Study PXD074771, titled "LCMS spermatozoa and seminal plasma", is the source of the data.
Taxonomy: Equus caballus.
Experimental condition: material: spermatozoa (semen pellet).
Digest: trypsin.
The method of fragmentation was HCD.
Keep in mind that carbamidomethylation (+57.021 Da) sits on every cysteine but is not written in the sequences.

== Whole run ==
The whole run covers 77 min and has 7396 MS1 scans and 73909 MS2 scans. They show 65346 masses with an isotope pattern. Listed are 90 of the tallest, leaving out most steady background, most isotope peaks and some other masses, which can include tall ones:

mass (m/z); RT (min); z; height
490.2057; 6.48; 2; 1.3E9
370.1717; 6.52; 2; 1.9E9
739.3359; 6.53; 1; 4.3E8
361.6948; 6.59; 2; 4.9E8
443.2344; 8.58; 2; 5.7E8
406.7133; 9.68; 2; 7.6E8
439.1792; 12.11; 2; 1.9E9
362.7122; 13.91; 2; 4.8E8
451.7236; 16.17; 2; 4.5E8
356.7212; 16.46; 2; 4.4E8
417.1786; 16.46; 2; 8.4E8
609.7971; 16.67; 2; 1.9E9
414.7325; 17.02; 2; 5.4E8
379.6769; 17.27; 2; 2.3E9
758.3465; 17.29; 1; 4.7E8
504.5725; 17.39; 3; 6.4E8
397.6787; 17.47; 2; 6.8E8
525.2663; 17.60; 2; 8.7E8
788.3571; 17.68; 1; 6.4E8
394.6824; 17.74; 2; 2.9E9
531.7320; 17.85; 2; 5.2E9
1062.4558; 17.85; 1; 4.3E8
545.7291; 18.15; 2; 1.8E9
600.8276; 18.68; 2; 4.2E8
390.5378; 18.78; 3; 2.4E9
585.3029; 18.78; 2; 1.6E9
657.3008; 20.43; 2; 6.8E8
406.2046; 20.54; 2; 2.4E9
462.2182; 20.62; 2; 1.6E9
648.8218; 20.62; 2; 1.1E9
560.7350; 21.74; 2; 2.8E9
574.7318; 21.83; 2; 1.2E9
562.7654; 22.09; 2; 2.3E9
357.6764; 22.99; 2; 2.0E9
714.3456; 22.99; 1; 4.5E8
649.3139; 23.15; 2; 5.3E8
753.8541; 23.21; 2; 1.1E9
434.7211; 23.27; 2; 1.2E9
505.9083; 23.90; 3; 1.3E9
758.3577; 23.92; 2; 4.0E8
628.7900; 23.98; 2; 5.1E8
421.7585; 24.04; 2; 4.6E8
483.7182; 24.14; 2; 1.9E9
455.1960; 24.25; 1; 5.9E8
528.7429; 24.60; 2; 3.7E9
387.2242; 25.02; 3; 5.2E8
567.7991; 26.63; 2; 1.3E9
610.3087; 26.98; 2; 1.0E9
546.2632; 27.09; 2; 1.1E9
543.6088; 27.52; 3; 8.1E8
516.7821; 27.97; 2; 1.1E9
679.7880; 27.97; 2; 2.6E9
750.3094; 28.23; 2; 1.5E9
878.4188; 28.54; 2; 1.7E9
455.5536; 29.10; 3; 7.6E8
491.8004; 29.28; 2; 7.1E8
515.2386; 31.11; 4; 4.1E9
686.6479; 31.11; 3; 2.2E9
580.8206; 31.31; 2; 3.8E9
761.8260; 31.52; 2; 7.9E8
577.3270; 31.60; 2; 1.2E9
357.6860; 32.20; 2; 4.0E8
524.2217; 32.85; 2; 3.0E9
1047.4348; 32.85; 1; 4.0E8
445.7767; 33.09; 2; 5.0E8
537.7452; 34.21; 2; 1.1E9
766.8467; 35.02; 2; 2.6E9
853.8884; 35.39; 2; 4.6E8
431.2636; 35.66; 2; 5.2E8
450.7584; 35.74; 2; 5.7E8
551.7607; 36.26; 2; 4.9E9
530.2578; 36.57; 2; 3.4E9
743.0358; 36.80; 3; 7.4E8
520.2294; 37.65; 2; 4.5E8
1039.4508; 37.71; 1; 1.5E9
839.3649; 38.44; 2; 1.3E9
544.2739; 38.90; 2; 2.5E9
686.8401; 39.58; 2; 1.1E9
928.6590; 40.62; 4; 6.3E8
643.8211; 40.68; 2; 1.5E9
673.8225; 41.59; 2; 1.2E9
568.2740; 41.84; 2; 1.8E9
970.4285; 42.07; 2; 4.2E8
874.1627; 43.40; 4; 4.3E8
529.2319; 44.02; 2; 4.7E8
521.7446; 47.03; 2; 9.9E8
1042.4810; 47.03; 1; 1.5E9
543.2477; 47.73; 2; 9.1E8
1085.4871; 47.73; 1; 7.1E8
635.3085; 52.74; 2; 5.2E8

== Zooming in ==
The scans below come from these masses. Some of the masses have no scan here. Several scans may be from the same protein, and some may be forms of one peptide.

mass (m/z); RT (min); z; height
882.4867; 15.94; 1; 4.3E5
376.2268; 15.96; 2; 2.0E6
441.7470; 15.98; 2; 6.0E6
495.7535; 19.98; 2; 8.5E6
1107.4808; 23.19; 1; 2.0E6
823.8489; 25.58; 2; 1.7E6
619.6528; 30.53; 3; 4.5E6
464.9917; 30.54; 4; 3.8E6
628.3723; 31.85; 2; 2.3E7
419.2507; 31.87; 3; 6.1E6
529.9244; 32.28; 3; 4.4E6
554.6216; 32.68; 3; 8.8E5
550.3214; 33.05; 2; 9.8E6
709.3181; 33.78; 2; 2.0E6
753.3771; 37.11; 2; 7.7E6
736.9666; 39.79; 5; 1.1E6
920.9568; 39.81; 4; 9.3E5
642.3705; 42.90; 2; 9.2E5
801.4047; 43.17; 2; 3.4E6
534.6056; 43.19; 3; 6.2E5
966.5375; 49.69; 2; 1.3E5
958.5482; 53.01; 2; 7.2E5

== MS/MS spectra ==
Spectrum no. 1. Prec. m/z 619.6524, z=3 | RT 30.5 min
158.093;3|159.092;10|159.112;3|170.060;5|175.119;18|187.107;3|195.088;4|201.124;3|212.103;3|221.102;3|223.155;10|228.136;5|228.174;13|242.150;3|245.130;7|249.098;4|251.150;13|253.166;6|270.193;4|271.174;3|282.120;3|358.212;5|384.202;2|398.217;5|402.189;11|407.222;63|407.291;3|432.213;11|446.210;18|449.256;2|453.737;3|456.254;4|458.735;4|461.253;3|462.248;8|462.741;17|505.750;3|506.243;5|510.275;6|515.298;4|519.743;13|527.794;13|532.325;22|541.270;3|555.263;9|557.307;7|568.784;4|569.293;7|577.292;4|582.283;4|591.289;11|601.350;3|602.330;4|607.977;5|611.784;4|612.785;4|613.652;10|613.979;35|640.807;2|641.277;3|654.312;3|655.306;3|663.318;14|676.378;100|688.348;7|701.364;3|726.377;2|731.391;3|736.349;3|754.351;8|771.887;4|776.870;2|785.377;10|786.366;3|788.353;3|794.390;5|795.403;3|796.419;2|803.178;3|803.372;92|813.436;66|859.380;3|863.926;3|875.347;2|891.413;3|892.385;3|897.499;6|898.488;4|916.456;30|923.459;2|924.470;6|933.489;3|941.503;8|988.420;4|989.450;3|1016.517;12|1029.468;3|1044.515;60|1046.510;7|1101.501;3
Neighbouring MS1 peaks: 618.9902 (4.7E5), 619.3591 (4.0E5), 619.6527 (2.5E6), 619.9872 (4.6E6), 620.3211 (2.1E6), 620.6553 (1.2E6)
Sequence: LRGETMDLQHGSPFLR
ID confidence: near certain, 99%
From: L-lactate dehydrogenase (LDHAL6B, A0A9L0SXS2)
Interpreted peaks: {"y1-NH3": 158.093, "y1": 175.119, "internal HG": 195.088, "internal LQ": 242.150, "internal PF": 245.130, "b2-NH3": 253.166, "b2": 270.193, "y2-NH3": 271.174, "internal HGS": 282.120, "internal PFL": 358.212, "y7-H2O 2+": 398.217, "b7 2+": 402.189, "y7 2+": 407.222, "b4": 456.254, "b8 2+": 458.735, "y8-H2O 2+": 462.248, "y8-NH3 2+": 462.741, "y4-NH3": 515.298, "y9 2+": 527.794, "y4": 532.325, "b5": 557.307, "b10-H2O 2+": 582.283, "b10 2+": 591.289, "y5-H2O": 601.350, "y5-NH3": 602.330, "prec-H2O 3+": 613.652, "prec-NH3 3+": 613.979, "b12-H2O 2+": 654.312, "b12 2+": 663.318, "y6": 676.378, "b6": 688.348, "b14-NH3 2+": 776.870, "b14 2+": 785.377, "y14 2+": 794.390, "b7": 803.372, "y7": 813.436, "y15-NH3 2+": 863.926, "b8": 916.456, "y8-NH3": 924.470, "y8": 941.503, "a9": 1016.517, "b9": 1044.515}

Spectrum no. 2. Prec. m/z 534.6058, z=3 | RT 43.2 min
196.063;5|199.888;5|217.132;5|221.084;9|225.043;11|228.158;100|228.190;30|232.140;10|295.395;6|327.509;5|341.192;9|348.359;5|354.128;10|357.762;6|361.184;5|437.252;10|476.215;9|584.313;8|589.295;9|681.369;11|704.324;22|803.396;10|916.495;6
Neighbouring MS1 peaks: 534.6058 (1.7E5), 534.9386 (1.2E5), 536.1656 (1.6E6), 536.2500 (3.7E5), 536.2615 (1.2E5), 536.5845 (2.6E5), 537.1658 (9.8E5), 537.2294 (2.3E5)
Sequence: GLSDELALVDLDEGR
ID confidence: very likely, 90%
From: L-lactate dehydrogenase (LDHAL6B, A0A9L0SXS2)
Interpreted peaks: {"y2": 232.140, "y3": 361.184, "y4": 476.215, "y5": 589.295, "y6": 704.324, "y7": 803.396}

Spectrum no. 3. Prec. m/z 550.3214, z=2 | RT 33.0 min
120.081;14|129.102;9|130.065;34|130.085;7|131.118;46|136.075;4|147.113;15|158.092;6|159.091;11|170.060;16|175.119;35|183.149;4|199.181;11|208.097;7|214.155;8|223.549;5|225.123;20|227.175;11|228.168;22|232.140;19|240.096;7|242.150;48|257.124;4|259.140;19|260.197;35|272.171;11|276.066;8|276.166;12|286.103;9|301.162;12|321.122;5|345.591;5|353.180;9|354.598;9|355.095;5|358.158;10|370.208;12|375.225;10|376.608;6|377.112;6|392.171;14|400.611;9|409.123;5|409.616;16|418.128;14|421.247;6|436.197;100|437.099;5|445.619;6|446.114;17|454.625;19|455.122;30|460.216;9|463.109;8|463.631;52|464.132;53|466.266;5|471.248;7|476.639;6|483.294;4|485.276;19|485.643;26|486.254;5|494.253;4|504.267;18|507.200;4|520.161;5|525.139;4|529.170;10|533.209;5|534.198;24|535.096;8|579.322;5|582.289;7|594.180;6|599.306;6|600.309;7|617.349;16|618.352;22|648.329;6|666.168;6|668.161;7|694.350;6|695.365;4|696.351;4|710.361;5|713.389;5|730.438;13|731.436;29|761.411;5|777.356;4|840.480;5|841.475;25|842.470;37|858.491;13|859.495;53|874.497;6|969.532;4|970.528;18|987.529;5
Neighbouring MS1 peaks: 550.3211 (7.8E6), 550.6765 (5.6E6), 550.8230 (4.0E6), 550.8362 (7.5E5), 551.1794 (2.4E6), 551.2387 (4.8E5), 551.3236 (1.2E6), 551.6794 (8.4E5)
Sequence: LQQLIEDLK
ID confidence: near certain, 99%
From: Acrosin (ACR, F6ZRT9)
Interpreted peaks: {"y1-H2O": 129.102, "y1-NH3": 130.085, "y1": 147.113, "a2": 214.155, "b2-NH3": 225.123, "b2": 242.150, "y2": 260.197, "b3-NH3": 353.180, "internal IED": 358.158, "b3": 370.208, "y3": 375.225, "b4-NH3": 466.266, "internal LIED": 471.248, "b4": 483.294, "y4-H2O": 486.254, "y4": 504.267, "y5": 617.349, "y6": 730.438, "y7-H2O": 840.480, "y7-NH3": 841.475, "y7": 858.491, "y8-NH3": 969.532}

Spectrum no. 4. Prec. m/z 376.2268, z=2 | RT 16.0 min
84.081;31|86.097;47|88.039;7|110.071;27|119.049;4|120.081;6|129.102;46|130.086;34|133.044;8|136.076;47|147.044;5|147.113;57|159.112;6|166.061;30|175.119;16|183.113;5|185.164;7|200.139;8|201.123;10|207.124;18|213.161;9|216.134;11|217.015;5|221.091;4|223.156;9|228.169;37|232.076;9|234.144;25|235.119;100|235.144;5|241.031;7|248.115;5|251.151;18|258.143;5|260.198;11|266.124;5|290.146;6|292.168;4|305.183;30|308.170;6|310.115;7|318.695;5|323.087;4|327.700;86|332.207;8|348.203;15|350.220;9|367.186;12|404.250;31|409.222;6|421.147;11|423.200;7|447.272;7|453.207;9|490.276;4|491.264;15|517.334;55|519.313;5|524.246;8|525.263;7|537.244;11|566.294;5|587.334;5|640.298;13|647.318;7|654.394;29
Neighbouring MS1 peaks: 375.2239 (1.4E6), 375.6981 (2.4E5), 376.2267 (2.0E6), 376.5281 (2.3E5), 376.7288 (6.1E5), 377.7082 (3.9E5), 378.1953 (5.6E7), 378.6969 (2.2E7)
Sequence: PHIVASK
ID confidence: near certain, 99%
From: L-lactate dehydrogenase (LDHAL6B, A0A9L0SXS2)
Interpreted peaks: {"imm(K-NH3)": 84.081, "imm(L/I)": 86.097, "imm(H)": 110.071, "y1-H2O": 129.102, "y1-NH3": 130.086, "y1": 147.113, "internal IV-CO": 185.164, "a2": 207.124, "internal IV": 213.161, "y2-H2O": 216.134, "internal HI-CO": 223.156, "y2": 234.144, "b2": 235.119, "internal HI": 251.151, "internal VAS": 258.143, "y3": 305.183, "y6-H2O 2+": 318.695, "y6 2+": 327.700, "b3": 348.203, "internal HIV": 350.220, "y4": 404.250, "b4": 447.272, "y5": 517.334, "b6-H2O": 587.334, "y6": 654.394}

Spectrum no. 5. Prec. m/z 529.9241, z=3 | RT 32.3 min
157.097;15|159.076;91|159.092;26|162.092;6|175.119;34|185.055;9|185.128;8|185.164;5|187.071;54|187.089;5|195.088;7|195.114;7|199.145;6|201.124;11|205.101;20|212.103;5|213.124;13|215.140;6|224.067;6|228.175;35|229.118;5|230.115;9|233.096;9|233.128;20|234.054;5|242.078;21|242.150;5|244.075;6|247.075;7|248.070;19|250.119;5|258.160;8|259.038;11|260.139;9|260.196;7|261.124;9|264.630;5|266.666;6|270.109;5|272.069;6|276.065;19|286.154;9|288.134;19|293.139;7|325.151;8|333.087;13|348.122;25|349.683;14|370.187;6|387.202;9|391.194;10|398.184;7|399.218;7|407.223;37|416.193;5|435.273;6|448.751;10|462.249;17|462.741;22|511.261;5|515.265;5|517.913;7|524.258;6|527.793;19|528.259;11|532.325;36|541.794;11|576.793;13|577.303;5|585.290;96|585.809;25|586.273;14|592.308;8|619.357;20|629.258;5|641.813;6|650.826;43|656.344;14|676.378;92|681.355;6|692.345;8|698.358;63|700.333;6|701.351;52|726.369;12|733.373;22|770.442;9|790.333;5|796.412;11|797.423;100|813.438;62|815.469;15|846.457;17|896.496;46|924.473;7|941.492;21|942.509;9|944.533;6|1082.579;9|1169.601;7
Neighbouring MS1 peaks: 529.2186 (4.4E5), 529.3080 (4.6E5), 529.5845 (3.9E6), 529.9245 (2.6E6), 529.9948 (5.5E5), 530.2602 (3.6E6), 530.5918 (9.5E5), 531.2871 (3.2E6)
Relative to scan 1, the neutral mass is about 269.18 Da lighter. Shared peaks include scan 1's y1, y4, y6, y7, y7 2+, y8 and y9 2+. Shifted by that mass: scan 1's b4 to 187.071 (b2 here).
Sequence: GETMDLQHGSPFLR
ID confidence: near certain, 99%
From: L-lactate dehydrogenase (LDHAL6B, A0A9L0SXS2)
Interpreted peaks: {"a2": 159.076, "y1": 175.119, "b2": 187.071, "y4 2+": 266.666, "b3-H2O": 270.109, "internal TMD": 348.122, "y7 2+": 407.223, "y3": 435.273, "y8-H2O 2+": 462.249, "y8-NH3 2+": 462.741, "y9 2+": 527.793, "y4": 532.325, "y10-NH3 2+": 576.793, "y5": 619.357, "b6-H2O": 629.258, "y11 2+": 650.826, "y6": 676.378, "y12-H2O 2+": 692.345, "y12 2+": 701.351, "y7-NH3": 796.412, "y7": 813.438, "y8-NH3": 924.473, "y8": 941.492, "y10": 1169.601}
Probable co-eluting peptide: DCGATWVVLGHSER (3+), giving b2 276.065, b3 333.087, y3 391.194, y6 698.358, y7 797.423, y8 896.496, y9 1082.579

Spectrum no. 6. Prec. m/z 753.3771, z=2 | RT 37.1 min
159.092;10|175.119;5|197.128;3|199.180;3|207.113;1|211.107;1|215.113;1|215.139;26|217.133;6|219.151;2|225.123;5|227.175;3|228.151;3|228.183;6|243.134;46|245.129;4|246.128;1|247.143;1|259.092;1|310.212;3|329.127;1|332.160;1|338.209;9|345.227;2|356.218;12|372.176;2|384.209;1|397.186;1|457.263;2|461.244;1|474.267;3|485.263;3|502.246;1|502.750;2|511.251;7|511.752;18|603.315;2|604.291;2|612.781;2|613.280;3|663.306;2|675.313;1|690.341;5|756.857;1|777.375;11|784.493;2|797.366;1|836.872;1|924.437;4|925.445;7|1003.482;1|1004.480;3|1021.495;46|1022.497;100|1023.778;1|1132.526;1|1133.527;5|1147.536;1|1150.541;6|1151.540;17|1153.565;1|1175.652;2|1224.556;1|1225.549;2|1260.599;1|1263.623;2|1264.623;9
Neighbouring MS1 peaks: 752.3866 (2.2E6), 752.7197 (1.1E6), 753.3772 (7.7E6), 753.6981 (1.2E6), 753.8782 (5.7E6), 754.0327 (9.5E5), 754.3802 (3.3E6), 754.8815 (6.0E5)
Sequence: ELLEPFSSEEAVR
ID confidence: near certain, 99%
From: L-lactate dehydrogenase (LDHAL6B, A0A9L0SXS2)
Interpreted peaks: {"y1": 175.119, "internal LL-CO": 199.180, "a2": 215.139, "internal PF-CO": 217.133, "b2-H2O": 225.123, "internal LL": 227.175, "b2": 243.134, "internal PF": 245.129, "internal EE": 259.092, "internal PFS": 332.160, "b3-H2O": 338.209, "y3": 345.227, "b3": 356.218, "a4": 457.263, "y4": 474.267, "b4": 485.263, "y9-H2O 2+": 502.246, "y9 2+": 511.251, "y5": 603.315, "y6": 690.341, "y7": 777.375, "y8": 924.437, "y9-H2O": 1003.482, "y9": 1021.495, "y10-H2O": 1132.526, "y10": 1150.541, "y11": 1263.623}

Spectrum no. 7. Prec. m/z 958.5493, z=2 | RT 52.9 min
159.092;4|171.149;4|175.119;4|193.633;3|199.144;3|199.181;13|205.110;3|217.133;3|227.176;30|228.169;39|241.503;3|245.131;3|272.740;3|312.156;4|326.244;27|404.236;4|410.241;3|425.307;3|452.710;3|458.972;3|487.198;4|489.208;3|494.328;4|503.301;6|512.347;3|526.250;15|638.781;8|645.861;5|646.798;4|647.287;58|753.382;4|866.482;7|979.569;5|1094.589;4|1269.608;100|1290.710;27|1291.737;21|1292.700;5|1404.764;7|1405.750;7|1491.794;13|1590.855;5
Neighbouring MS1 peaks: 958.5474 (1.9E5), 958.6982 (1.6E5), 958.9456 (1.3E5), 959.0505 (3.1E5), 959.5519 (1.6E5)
Sequence: LIVVSNPVDILSYVAWK
ID confidence: near certain, 99%
From: L-lactate dehydrogenase (LDHAL6B, A0A9L0SXS2)
Interpreted peaks: {"imm(W)": 159.092, "a2": 199.181, "b2": 227.176, "internal PVD": 312.156, "b3": 326.244, "y3": 404.236, "b4": 425.307, "b5-H2O": 494.328, "y4": 503.301, "b5": 512.347, "y11 2+": 645.861, "y6": 753.382, "y7": 866.482, "y8": 979.569, "y9": 1094.589, "y11": 1290.710, "y12": 1404.764, "y13": 1491.794, "y14": 1590.855}

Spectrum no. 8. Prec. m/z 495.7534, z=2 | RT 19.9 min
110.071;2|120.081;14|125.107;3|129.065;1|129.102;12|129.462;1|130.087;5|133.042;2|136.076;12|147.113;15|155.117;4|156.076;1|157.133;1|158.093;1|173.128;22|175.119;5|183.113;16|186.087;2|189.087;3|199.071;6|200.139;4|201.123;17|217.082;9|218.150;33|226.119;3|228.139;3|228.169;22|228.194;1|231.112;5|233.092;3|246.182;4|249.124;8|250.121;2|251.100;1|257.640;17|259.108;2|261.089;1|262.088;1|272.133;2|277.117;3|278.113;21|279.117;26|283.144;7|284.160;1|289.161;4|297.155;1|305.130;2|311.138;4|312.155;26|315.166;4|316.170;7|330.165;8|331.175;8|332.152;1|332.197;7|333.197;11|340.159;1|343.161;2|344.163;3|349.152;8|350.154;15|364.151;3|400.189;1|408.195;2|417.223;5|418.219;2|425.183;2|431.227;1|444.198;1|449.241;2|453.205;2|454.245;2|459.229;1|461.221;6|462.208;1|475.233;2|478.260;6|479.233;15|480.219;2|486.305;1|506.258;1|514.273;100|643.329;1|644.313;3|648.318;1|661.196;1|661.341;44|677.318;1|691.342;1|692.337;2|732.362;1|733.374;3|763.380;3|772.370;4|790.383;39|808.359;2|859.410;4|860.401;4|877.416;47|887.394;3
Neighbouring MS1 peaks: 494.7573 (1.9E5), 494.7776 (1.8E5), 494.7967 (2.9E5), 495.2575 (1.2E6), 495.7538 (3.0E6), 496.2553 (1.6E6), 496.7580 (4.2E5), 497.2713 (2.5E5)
Sequence: LSEFPQNR
ID confidence: near certain, 99%
From: L-lactate dehydrogenase (LDHAL6B, A0A9L0SXS2)
Interpreted peaks: {"imm(F)": 120.081, "y1-NH3": 158.093, "a2": 173.128, "y1": 175.119, "b2-H2O": 183.113, "internal SE-CO": 189.087, "internal SE-H2O": 199.071, "b2": 201.123, "internal SE": 217.082, "internal PQ": 226.119, "y4-NH3 2+": 249.124, "y4 2+": 257.640, "internal EF-H2O": 259.108, "y2-NH3": 272.133, "internal EF": 277.117, "y2": 289.161, "b3-H2O": 312.155, "b3": 330.165, "y5 2+": 331.175, "internal PQN": 340.159, "internal SEF": 364.151, "y3": 417.223, "y4": 514.273, "y5-NH3": 644.313, "y5": 661.341, "y6-H2O": 772.370, "y6": 790.383, "y7-H2O": 859.410, "y7": 877.416}

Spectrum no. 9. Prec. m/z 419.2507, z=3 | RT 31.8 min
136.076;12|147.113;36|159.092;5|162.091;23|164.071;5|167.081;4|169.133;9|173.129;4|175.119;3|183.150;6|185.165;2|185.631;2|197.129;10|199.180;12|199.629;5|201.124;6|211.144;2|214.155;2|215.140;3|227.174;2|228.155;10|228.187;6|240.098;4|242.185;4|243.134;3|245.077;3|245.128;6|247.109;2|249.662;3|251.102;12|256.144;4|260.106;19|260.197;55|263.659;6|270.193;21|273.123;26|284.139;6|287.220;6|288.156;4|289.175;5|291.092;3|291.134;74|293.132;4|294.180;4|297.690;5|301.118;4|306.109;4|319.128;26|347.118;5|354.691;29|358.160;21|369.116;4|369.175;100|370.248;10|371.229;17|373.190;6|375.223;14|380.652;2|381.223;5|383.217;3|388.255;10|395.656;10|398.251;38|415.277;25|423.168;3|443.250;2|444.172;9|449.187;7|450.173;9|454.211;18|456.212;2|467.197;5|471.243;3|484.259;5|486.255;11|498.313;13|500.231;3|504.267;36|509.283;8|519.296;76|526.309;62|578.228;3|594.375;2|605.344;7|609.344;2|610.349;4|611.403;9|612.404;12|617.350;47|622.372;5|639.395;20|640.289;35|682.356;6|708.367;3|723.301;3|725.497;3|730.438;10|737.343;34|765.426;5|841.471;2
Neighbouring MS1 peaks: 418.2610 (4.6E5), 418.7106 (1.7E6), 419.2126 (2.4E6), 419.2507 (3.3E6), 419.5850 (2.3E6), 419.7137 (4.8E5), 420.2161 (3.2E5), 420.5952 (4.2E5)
Compared with scan 3, the neutral mass is about 156.10 Da heavier. Recurring here: scan 3's y1, y2, y3, y4, y5 and y6. Shifted by that mass: scan 3's b2 to 398.251 (b3 here), b3 to 526.309 (b4 here), b4 to 639.395 (b5 here).
Sequence: RLQQLIEDLK
ID confidence: near certain, 99%
From: Acrosin (ACR, F6ZRT9)
Interpreted peaks: {"y1": 147.113, "b3 2+": 199.629, "y2-H2O": 242.185, "y2": 260.197, "b4 2+": 263.659, "b2": 270.193, "internal IED": 358.160, "y3": 375.223, "b3-NH3": 381.223, "b3": 398.251, "internal LIED": 471.243, "y4-H2O": 486.255, "a4": 498.313, "y4": 504.267, "b4-NH3": 509.283, "b4": 526.309, "a5": 611.403, "y5": 617.350, "b5-NH3": 622.372, "b5": 639.395, "y6": 730.438, "y7-NH3": 841.471}

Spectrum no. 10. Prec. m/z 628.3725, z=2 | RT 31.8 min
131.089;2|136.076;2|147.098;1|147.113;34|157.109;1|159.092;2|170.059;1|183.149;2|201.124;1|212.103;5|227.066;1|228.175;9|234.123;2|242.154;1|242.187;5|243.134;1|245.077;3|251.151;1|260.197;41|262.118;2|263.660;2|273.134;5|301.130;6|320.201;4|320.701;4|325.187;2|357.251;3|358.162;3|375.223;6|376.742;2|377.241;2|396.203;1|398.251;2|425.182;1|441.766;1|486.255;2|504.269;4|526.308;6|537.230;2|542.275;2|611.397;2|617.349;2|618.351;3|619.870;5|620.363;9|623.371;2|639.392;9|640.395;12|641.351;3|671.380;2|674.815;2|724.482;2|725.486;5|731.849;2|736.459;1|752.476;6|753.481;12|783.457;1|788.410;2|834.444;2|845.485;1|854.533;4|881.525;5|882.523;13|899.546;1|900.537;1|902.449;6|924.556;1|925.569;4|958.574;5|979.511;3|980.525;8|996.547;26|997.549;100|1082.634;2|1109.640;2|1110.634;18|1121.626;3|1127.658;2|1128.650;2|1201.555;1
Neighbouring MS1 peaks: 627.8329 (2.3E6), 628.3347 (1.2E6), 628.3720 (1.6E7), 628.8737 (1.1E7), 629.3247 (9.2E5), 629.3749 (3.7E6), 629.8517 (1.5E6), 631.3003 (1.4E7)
The same neutral mass as scan 9, at another charge and at about the same time. Shared peaks include scan 9's b3, b4, b5, y1, y2, y3, y4 and y5.
Sequence: RLQQLIEDLK
ID confidence: near certain, 99%
From: Acrosin (ACR, F6ZRT9)
Interpreted peaks: {"y1": 147.113, "y2-H2O": 242.187, "y2": 260.197, "b5 2+": 320.201, "internal IED": 358.162, "y3": 375.223, "b6 2+": 376.742, "b3": 398.251, "y4-H2O": 486.255, "y4": 504.269, "b4": 526.308, "a5": 611.397, "y5": 617.349, "b5": 639.392, "a6": 724.482, "b6": 752.476, "b7": 881.525, "b8-NH3": 979.511, "b8": 996.547, "b9": 1109.640}

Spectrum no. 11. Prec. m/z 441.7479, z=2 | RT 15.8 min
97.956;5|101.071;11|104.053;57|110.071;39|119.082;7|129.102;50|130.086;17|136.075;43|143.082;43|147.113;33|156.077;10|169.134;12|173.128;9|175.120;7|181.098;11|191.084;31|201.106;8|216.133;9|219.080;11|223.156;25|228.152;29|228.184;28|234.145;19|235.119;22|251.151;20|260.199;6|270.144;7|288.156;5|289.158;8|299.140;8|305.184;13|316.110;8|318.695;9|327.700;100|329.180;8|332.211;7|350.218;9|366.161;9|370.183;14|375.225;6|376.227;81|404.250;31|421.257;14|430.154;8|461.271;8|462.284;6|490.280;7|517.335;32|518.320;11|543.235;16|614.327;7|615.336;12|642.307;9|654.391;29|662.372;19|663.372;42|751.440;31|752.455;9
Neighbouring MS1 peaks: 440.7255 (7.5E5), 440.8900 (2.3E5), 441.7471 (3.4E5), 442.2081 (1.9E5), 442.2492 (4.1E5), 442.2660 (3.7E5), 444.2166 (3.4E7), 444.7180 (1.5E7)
Compared with scan 4, this peptide measures about 131.04 Da heavier. The two peak together, so the shorter may have broken off the longer in the ion source. Shared peaks include that scan's y1, y2, y3, y4, y5, y6 and y6 2+. Shifted by that mass: scan 4's b2 to 366.161 (b3 here).
Sequence: MPHIVASK
ID confidence: near certain, 99%
From: L-lactate dehydrogenase (LDHAL6B, A0A9L0SXS2)
Interpreted peaks: {"imm(M)": 104.053, "imm(H)": 110.071, "y1-H2O": 129.102, "y1-NH3": 130.086, "y1": 147.113, "a2": 201.106, "y2-H2O": 216.133, "internal HI-CO": 223.156, "y2": 234.145, "internal PH": 235.119, "internal HI": 251.151, "y3-NH3": 288.156, "y3": 305.184, "y6-H2O 2+": 318.695, "y6 2+": 327.700, "internal HIV": 350.218, "b3": 366.161, "y7 2+": 376.227, "y4": 404.250, "internal HIVA": 421.257, "y5": 517.335, "y6": 654.391, "y7": 751.440}

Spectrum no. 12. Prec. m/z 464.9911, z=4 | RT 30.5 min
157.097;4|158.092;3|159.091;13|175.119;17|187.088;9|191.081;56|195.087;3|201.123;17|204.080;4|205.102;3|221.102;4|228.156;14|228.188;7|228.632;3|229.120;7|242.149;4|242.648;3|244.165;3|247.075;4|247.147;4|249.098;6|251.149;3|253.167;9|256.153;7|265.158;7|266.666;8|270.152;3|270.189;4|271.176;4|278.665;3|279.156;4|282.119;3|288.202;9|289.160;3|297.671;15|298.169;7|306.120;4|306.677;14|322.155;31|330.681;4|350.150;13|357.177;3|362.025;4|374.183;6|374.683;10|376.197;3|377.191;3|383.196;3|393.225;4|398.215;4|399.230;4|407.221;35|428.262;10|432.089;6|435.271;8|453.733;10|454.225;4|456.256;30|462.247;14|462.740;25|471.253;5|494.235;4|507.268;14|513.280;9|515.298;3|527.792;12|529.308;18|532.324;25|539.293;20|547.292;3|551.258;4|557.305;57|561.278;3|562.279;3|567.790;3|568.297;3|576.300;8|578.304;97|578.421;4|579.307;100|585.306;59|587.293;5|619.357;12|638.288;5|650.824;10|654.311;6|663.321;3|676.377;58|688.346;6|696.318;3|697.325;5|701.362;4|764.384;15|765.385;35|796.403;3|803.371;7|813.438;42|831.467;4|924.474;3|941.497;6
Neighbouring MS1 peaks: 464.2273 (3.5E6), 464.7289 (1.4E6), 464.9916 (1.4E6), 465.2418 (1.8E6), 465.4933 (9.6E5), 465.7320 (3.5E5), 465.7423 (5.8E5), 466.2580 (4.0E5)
Same neutral mass as scan 1, in a different charge state and at about the same time. Recurring here: that scan's b12 2+, y1, y4, y6, y7, y7 2+, y8 and y9 2+.
Sequence: LRGETMDLQHGSPFLR
ID confidence: near certain, 99%
From: L-lactate dehydrogenase (LDHAL6B, A0A9L0SXS2)
Interpreted peaks: {"y1-NH3": 158.092, "y1": 175.119, "internal HG": 195.087, "internal DL-CO": 201.123, "b4 2+": 228.632, "internal DL": 229.120, "internal LQ": 242.149, "internal MD": 247.075, "b2-NH3": 253.167, "y4 2+": 266.666, "b5-H2O 2+": 270.152, "b2": 270.189, "y2-NH3": 271.176, "b5 2+": 279.156, "internal HGS": 282.119, "y2": 288.202, "internal DLQ": 357.177, "y7-H2O 2+": 398.215, "y7 2+": 407.221, "a4": 428.262, "y3": 435.271, "b4": 456.256, "y8-H2O 2+": 462.247, "y8-NH3 2+": 462.740, "y8 2+": 471.253, "internal DLQH": 494.235, "y4-NH3": 515.298, "y9 2+": 527.792, "a5": 529.308, "y4": 532.324, "b5-H2O": 539.293, "b5": 557.305, "y10-H2O 2+": 576.300, "y10 2+": 585.306, "y5": 619.357, "y11 2+": 650.824, "b12-H2O 2+": 654.311, "b12 2+": 663.321, "y6": 676.377, "b6": 688.346, "y7-NH3": 796.403, "b7": 803.371, "y7": 813.438, "y8-NH3": 924.474, "y8": 941.497}

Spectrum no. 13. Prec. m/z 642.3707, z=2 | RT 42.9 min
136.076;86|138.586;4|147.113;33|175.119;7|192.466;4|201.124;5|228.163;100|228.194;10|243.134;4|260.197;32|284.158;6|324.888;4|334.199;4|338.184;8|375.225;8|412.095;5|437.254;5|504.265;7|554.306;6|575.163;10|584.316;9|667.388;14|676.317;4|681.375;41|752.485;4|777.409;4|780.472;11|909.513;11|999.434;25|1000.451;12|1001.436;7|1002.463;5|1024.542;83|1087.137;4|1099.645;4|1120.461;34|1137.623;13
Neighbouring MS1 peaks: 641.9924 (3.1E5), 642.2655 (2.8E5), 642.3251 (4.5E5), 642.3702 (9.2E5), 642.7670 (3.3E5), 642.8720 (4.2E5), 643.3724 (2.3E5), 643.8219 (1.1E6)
Against scan 10, the neutral mass is about 28.00 Da heavier. Shared peaks include that scan's y1, y2, y3 and y4. Moved by the same mass, divided by the ion's charge: scan 10's b4 to 554.306, b5 to 667.388, b5 2+ to 334.199, b6 to 780.472, b7 to 909.513.
Sequence: (+27.99)-RLQQLIEDLK
ID confidence: likely, 65%
From: Acrosin (ACR, F6ZRT9), if the peptide is right
Interpreted peaks: {"y1": 147.113, "y2": 260.197, "b5 2+": 334.199, "y3": 375.225, "y4": 504.265, "b4": 554.306, "b5": 667.388, "b6": 780.472, "b7": 909.513, "b8": 1024.542, "y9": 1099.645, "b9": 1137.623}

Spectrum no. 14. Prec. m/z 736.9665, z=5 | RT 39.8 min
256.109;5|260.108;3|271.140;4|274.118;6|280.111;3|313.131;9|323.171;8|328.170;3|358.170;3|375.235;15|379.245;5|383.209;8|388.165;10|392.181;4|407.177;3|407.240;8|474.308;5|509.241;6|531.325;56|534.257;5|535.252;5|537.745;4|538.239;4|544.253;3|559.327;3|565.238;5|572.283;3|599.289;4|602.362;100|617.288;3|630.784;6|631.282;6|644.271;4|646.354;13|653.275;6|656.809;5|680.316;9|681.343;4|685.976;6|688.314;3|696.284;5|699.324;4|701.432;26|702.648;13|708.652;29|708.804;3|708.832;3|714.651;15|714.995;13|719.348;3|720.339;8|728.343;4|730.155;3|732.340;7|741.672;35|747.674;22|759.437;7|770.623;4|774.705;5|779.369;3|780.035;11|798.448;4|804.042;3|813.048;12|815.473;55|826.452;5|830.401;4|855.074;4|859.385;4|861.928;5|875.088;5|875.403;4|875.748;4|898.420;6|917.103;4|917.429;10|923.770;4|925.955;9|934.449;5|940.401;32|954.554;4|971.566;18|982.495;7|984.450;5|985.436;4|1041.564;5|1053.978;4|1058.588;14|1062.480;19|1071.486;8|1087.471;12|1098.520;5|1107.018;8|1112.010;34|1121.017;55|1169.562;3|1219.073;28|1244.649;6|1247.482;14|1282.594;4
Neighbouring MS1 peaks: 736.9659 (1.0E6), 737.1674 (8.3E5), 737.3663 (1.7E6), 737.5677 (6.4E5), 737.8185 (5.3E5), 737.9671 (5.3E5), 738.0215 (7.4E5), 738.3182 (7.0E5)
Sequence: LGVHPESCHGWVLGEHGDSSVPVWSGVNVAGVSLR
ID confidence: near certain, 99%
From: L-lactate dehydrogenase (LDHAL6B, A0A9L0SXS2)
Interpreted peaks: {"internal WS-H2O": 256.109, "internal GVN": 271.140, "internal WS": 274.118, "internal SGVN": 358.170, "y3": 375.235, "a4": 379.245, "internal PVW": 383.209, "b4": 407.240, "y4": 474.308, "b9 2+": 509.241, "y5": 531.325, "b10 2+": 537.745, "b16 3+": 599.289, "y6": 602.362, "b11 2+": 630.784, "b11 2+ 13C": 631.282, "b12 2+": 680.316, "y7": 701.432, "b20 3+": 714.651, "b21 3+": 747.674, "b22 3+": 780.035, "y8-NH3": 798.448, "b23 3+": 813.048, "y8": 815.473, "b24 3+": 875.088, "b16 2+": 898.420, "y10-NH3": 954.554, "y10": 971.566, "b18 2+": 984.450, "y11-NH3": 1041.564, "y11": 1058.588, "b20-H2O 2+": 1062.480, "b20 2+": 1071.486, "b21-H2O 2+": 1112.010, "b21 2+": 1121.017, "b34 3+": 1169.562, "b23 2+": 1219.073}
Probable co-eluting peptide: NLCFPFMGCSNK (2+), giving b3 388.165, y5 565.238, y6 696.284, y8 940.401, y9 1087.471

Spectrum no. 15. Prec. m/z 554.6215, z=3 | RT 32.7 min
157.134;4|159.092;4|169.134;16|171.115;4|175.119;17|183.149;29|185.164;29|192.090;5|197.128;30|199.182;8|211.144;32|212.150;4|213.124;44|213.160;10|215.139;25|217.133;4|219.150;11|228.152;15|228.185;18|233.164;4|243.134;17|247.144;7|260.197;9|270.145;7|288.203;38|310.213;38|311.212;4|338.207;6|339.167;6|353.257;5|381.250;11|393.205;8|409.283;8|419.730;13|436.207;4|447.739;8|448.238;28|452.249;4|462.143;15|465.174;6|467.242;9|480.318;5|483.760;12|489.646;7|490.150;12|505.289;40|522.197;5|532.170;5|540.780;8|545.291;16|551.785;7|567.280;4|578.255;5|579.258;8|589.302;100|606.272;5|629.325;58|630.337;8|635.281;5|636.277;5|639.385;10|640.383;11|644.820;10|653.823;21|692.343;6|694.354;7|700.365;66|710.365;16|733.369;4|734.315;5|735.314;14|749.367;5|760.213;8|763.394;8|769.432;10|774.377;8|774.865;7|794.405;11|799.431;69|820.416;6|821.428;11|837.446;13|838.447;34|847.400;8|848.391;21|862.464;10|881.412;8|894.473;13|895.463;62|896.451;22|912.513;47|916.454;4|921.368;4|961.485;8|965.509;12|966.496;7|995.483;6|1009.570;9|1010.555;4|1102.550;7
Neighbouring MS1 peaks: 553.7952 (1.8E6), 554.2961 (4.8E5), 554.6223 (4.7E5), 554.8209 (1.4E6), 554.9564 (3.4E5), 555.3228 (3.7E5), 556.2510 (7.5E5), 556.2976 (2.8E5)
Relative to scan 6, this peptide measures about 156.10 Da heavier. The peaks in common include scan 6's b2 and y1. Shifted by that mass, divided by the ion's charge: that scan's y9 2+ to 589.302 (y10 2+ here).
Sequence: ELLEPFSSEEAVRR
ID confidence: very likely, 90%
From: L-lactate dehydrogenase (LDHAL6B, A0A9L0SXS2)
Interpreted peaks: {"y1": 175.119, "a2": 215.139, "b2": 243.134, "b3-H2O": 338.207, "y8 2+": 467.242, "y9 2+": 540.780, "y10 2+": 589.302, "y11-H2O 2+": 644.820, "y11 2+": 653.823, "y12 2+": 710.365, "y8-NH3": 916.454}
Probable co-eluting peptide: VPLVAPEDLR (2+), giving b2 197.128, y2 288.203, b3 310.213, b4 409.283, b5 480.318, y5 629.325, y6 700.365, y7 799.431, y8 912.513, y9 1009.570

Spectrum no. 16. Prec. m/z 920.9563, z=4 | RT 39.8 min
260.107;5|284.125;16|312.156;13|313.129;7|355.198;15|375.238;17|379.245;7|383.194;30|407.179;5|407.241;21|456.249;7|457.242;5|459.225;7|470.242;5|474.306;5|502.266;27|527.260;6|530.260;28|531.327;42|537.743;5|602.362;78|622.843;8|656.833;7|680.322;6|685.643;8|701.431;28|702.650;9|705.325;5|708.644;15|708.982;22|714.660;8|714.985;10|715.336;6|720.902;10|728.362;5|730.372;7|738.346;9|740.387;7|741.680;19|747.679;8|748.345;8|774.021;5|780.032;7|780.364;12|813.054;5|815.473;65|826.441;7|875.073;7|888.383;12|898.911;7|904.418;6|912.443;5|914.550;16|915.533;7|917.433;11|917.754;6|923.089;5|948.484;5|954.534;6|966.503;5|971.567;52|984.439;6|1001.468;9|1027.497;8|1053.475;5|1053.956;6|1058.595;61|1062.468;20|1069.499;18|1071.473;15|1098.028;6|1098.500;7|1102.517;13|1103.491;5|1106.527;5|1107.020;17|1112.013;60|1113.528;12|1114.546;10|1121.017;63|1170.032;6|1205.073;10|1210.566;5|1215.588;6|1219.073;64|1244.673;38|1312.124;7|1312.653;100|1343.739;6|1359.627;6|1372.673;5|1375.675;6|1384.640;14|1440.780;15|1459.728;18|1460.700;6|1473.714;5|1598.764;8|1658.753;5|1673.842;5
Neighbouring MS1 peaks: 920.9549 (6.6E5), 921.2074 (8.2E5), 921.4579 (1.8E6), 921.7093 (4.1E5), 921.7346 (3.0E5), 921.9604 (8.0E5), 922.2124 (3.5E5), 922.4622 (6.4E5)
The same neutral mass as scan 14, in a different charge state and at about the same time. The peaks in common include that scan's y3, y4, y5, y6, y7, y8, y10 and y11.
Sequence: LGVHPESCHGWVLGEHGDSSVPVWSGVNVAGVSLR
ID confidence: near certain, 99%
From: L-lactate dehydrogenase (LDHAL6B, A0A9L0SXS2)
Interpreted peaks: {"y3": 375.238, "a4": 379.245, "b4": 407.241, "internal PVWS": 470.242, "y4": 474.306, "internal PVWSG": 527.260, "y5": 531.327, "b10 2+": 537.743, "y6": 602.362, "y12 2+": 622.843, "b12 2+": 680.322, "b19 3+": 685.643, "y7": 701.431, "b20 3+": 714.660, "y14 2+": 720.902, "b21 3+": 747.679, "b22 3+": 780.032, "b22 3+ 13C": 780.364, "b23 3+": 813.054, "y8": 815.473, "b24 3+": 875.073, "y9": 914.550, "b26 3+": 923.089, "y10-NH3": 954.534, "y10": 971.567, "b18 2+": 984.439, "y11": 1058.595, "b20-H2O 2+": 1062.468, "b20 2+": 1071.473, "b21-H2O 2+": 1112.013, "b21 2+": 1121.017, "b23 2+": 1219.073, "y12": 1244.673, "b24 2+": 1312.124, "y13": 1343.739, "b12": 1359.627, "y14": 1440.780, "b15": 1658.753}
Probable co-eluting peptide: APDVFPLTICGNTPDPK (2+), giving b3 284.125, b4 383.194, y4 456.249, b5 530.260, y7 728.362, y8 888.383, y9 1001.468, y10 1102.517, y12 1312.653, y13 1459.728, b15 1598.764

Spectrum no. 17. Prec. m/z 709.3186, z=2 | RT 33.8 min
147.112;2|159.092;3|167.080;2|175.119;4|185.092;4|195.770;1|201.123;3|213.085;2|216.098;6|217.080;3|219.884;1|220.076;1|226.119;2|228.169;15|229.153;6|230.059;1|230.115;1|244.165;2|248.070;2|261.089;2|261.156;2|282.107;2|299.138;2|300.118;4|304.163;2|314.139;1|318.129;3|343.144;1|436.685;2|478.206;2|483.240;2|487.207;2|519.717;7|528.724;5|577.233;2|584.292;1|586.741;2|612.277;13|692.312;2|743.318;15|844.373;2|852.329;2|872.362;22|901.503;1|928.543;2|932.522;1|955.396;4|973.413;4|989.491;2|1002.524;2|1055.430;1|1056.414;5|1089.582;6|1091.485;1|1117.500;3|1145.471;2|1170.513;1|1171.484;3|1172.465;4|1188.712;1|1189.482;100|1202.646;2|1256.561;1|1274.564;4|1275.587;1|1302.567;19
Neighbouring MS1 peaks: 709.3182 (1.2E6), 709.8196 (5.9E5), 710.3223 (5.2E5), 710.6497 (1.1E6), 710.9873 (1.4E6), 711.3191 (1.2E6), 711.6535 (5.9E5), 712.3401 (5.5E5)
Sequence: RYYEMETTDLP
ID confidence: near certain, 99%
From: Acrosin (ACR, F6ZRT9)
Interpreted peaks: {"internal TD": 217.080, "y2": 229.153, "internal EM": 261.089, "internal TTD-H2O": 300.118, "internal TTD": 318.129, "b6 2+": 436.685, "b7-H2O 2+": 478.206, "b3": 483.240, "b7 2+": 487.207, "b8-H2O 2+": 528.724, "b4": 612.277, "b5": 743.318, "b6": 872.362, "b7-H2O": 955.396, "b7": 973.413, "b9-H2O": 1171.484, "b9-NH3": 1172.465, "b9": 1189.482, "a10": 1274.564, "b10": 1302.567}

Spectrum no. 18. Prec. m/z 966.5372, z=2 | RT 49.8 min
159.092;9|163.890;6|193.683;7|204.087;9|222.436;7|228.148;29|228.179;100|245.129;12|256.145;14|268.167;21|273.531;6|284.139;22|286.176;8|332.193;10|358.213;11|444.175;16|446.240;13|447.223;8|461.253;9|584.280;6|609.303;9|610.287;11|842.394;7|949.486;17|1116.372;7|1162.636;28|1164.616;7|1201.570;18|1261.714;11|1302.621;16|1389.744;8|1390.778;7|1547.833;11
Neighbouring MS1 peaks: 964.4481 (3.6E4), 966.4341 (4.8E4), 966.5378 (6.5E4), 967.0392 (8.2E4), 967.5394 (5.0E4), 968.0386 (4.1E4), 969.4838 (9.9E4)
Sequence: VSVVGTGAVGMACAVSILLK
ID confidence: very likely, 90%
From: L-lactate dehydrogenase (LDHAL6B, A0A9L0SXS2)
Interpreted peaks: {"b3-H2O": 268.167, "b3": 286.176, "y11": 1162.636, "y12": 1261.714, "y14": 1389.744, "y16": 1547.833}

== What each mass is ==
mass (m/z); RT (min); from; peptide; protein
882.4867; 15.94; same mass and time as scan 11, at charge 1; MPHIVASK; LDHAL6B
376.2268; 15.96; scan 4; PHIVASK; LDHAL6B
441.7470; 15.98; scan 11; MPHIVASK; LDHAL6B
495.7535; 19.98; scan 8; LSEFPQNR; LDHAL6B
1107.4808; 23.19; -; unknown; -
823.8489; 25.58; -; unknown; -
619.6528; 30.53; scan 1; LRGETMDLQHGSPFLR; LDHAL6B
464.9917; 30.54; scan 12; LRGETMDLQHGSPFLR; LDHAL6B
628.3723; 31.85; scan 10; RLQQLIEDLK; ACR
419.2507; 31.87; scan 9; RLQQLIEDLK; ACR
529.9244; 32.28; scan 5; GETMDLQHGSPFLR; LDHAL6B
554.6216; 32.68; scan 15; ELLEPFSSEEAVRR; LDHAL6B
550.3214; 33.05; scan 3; LQQLIEDLK; ACR
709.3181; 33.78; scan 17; RYYEMETTDLP; ACR
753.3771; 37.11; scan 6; ELLEPFSSEEAVR; LDHAL6B
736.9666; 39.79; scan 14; LGVHPESCHGWVLGEHGDSSVPVWSGVNVAGVSLR; LDHAL6B
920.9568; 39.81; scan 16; LGVHPESCHGWVLGEHGDSSVPVWSGVNVAGVSLR; LDHAL6B
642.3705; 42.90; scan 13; (+27.99)-RLQQLIEDLK (uncertain); ACR, if the peptide is right
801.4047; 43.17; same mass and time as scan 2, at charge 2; GLSDELALVDLDEGR; LDHAL6B
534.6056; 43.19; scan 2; GLSDELALVDLDEGR; LDHAL6B
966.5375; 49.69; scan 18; VSVVGTGAVGMACAVSILLK; LDHAL6B
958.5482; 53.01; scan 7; LIVVSNPVDILSYVAWK; LDHAL6B

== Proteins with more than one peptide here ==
- Scans 1, 2, 4, 5, 6, 7, 8, 11, 12, 14, 15, 16 and 18: 11 peptides of L-lactate dehydrogenase (LDHAL6B, A0A9L0SXS2). These scans cover residues 48-61, 64-122, 174-198 and 219-253 of its 351 residues.
- Scans 3, 9, 10 and 17: 3 peptides of Acrosin (ACR, F6ZRT9). These scans cover residues 368-377 and 386-396 of its 402 residues. Scan 13 may belong here too.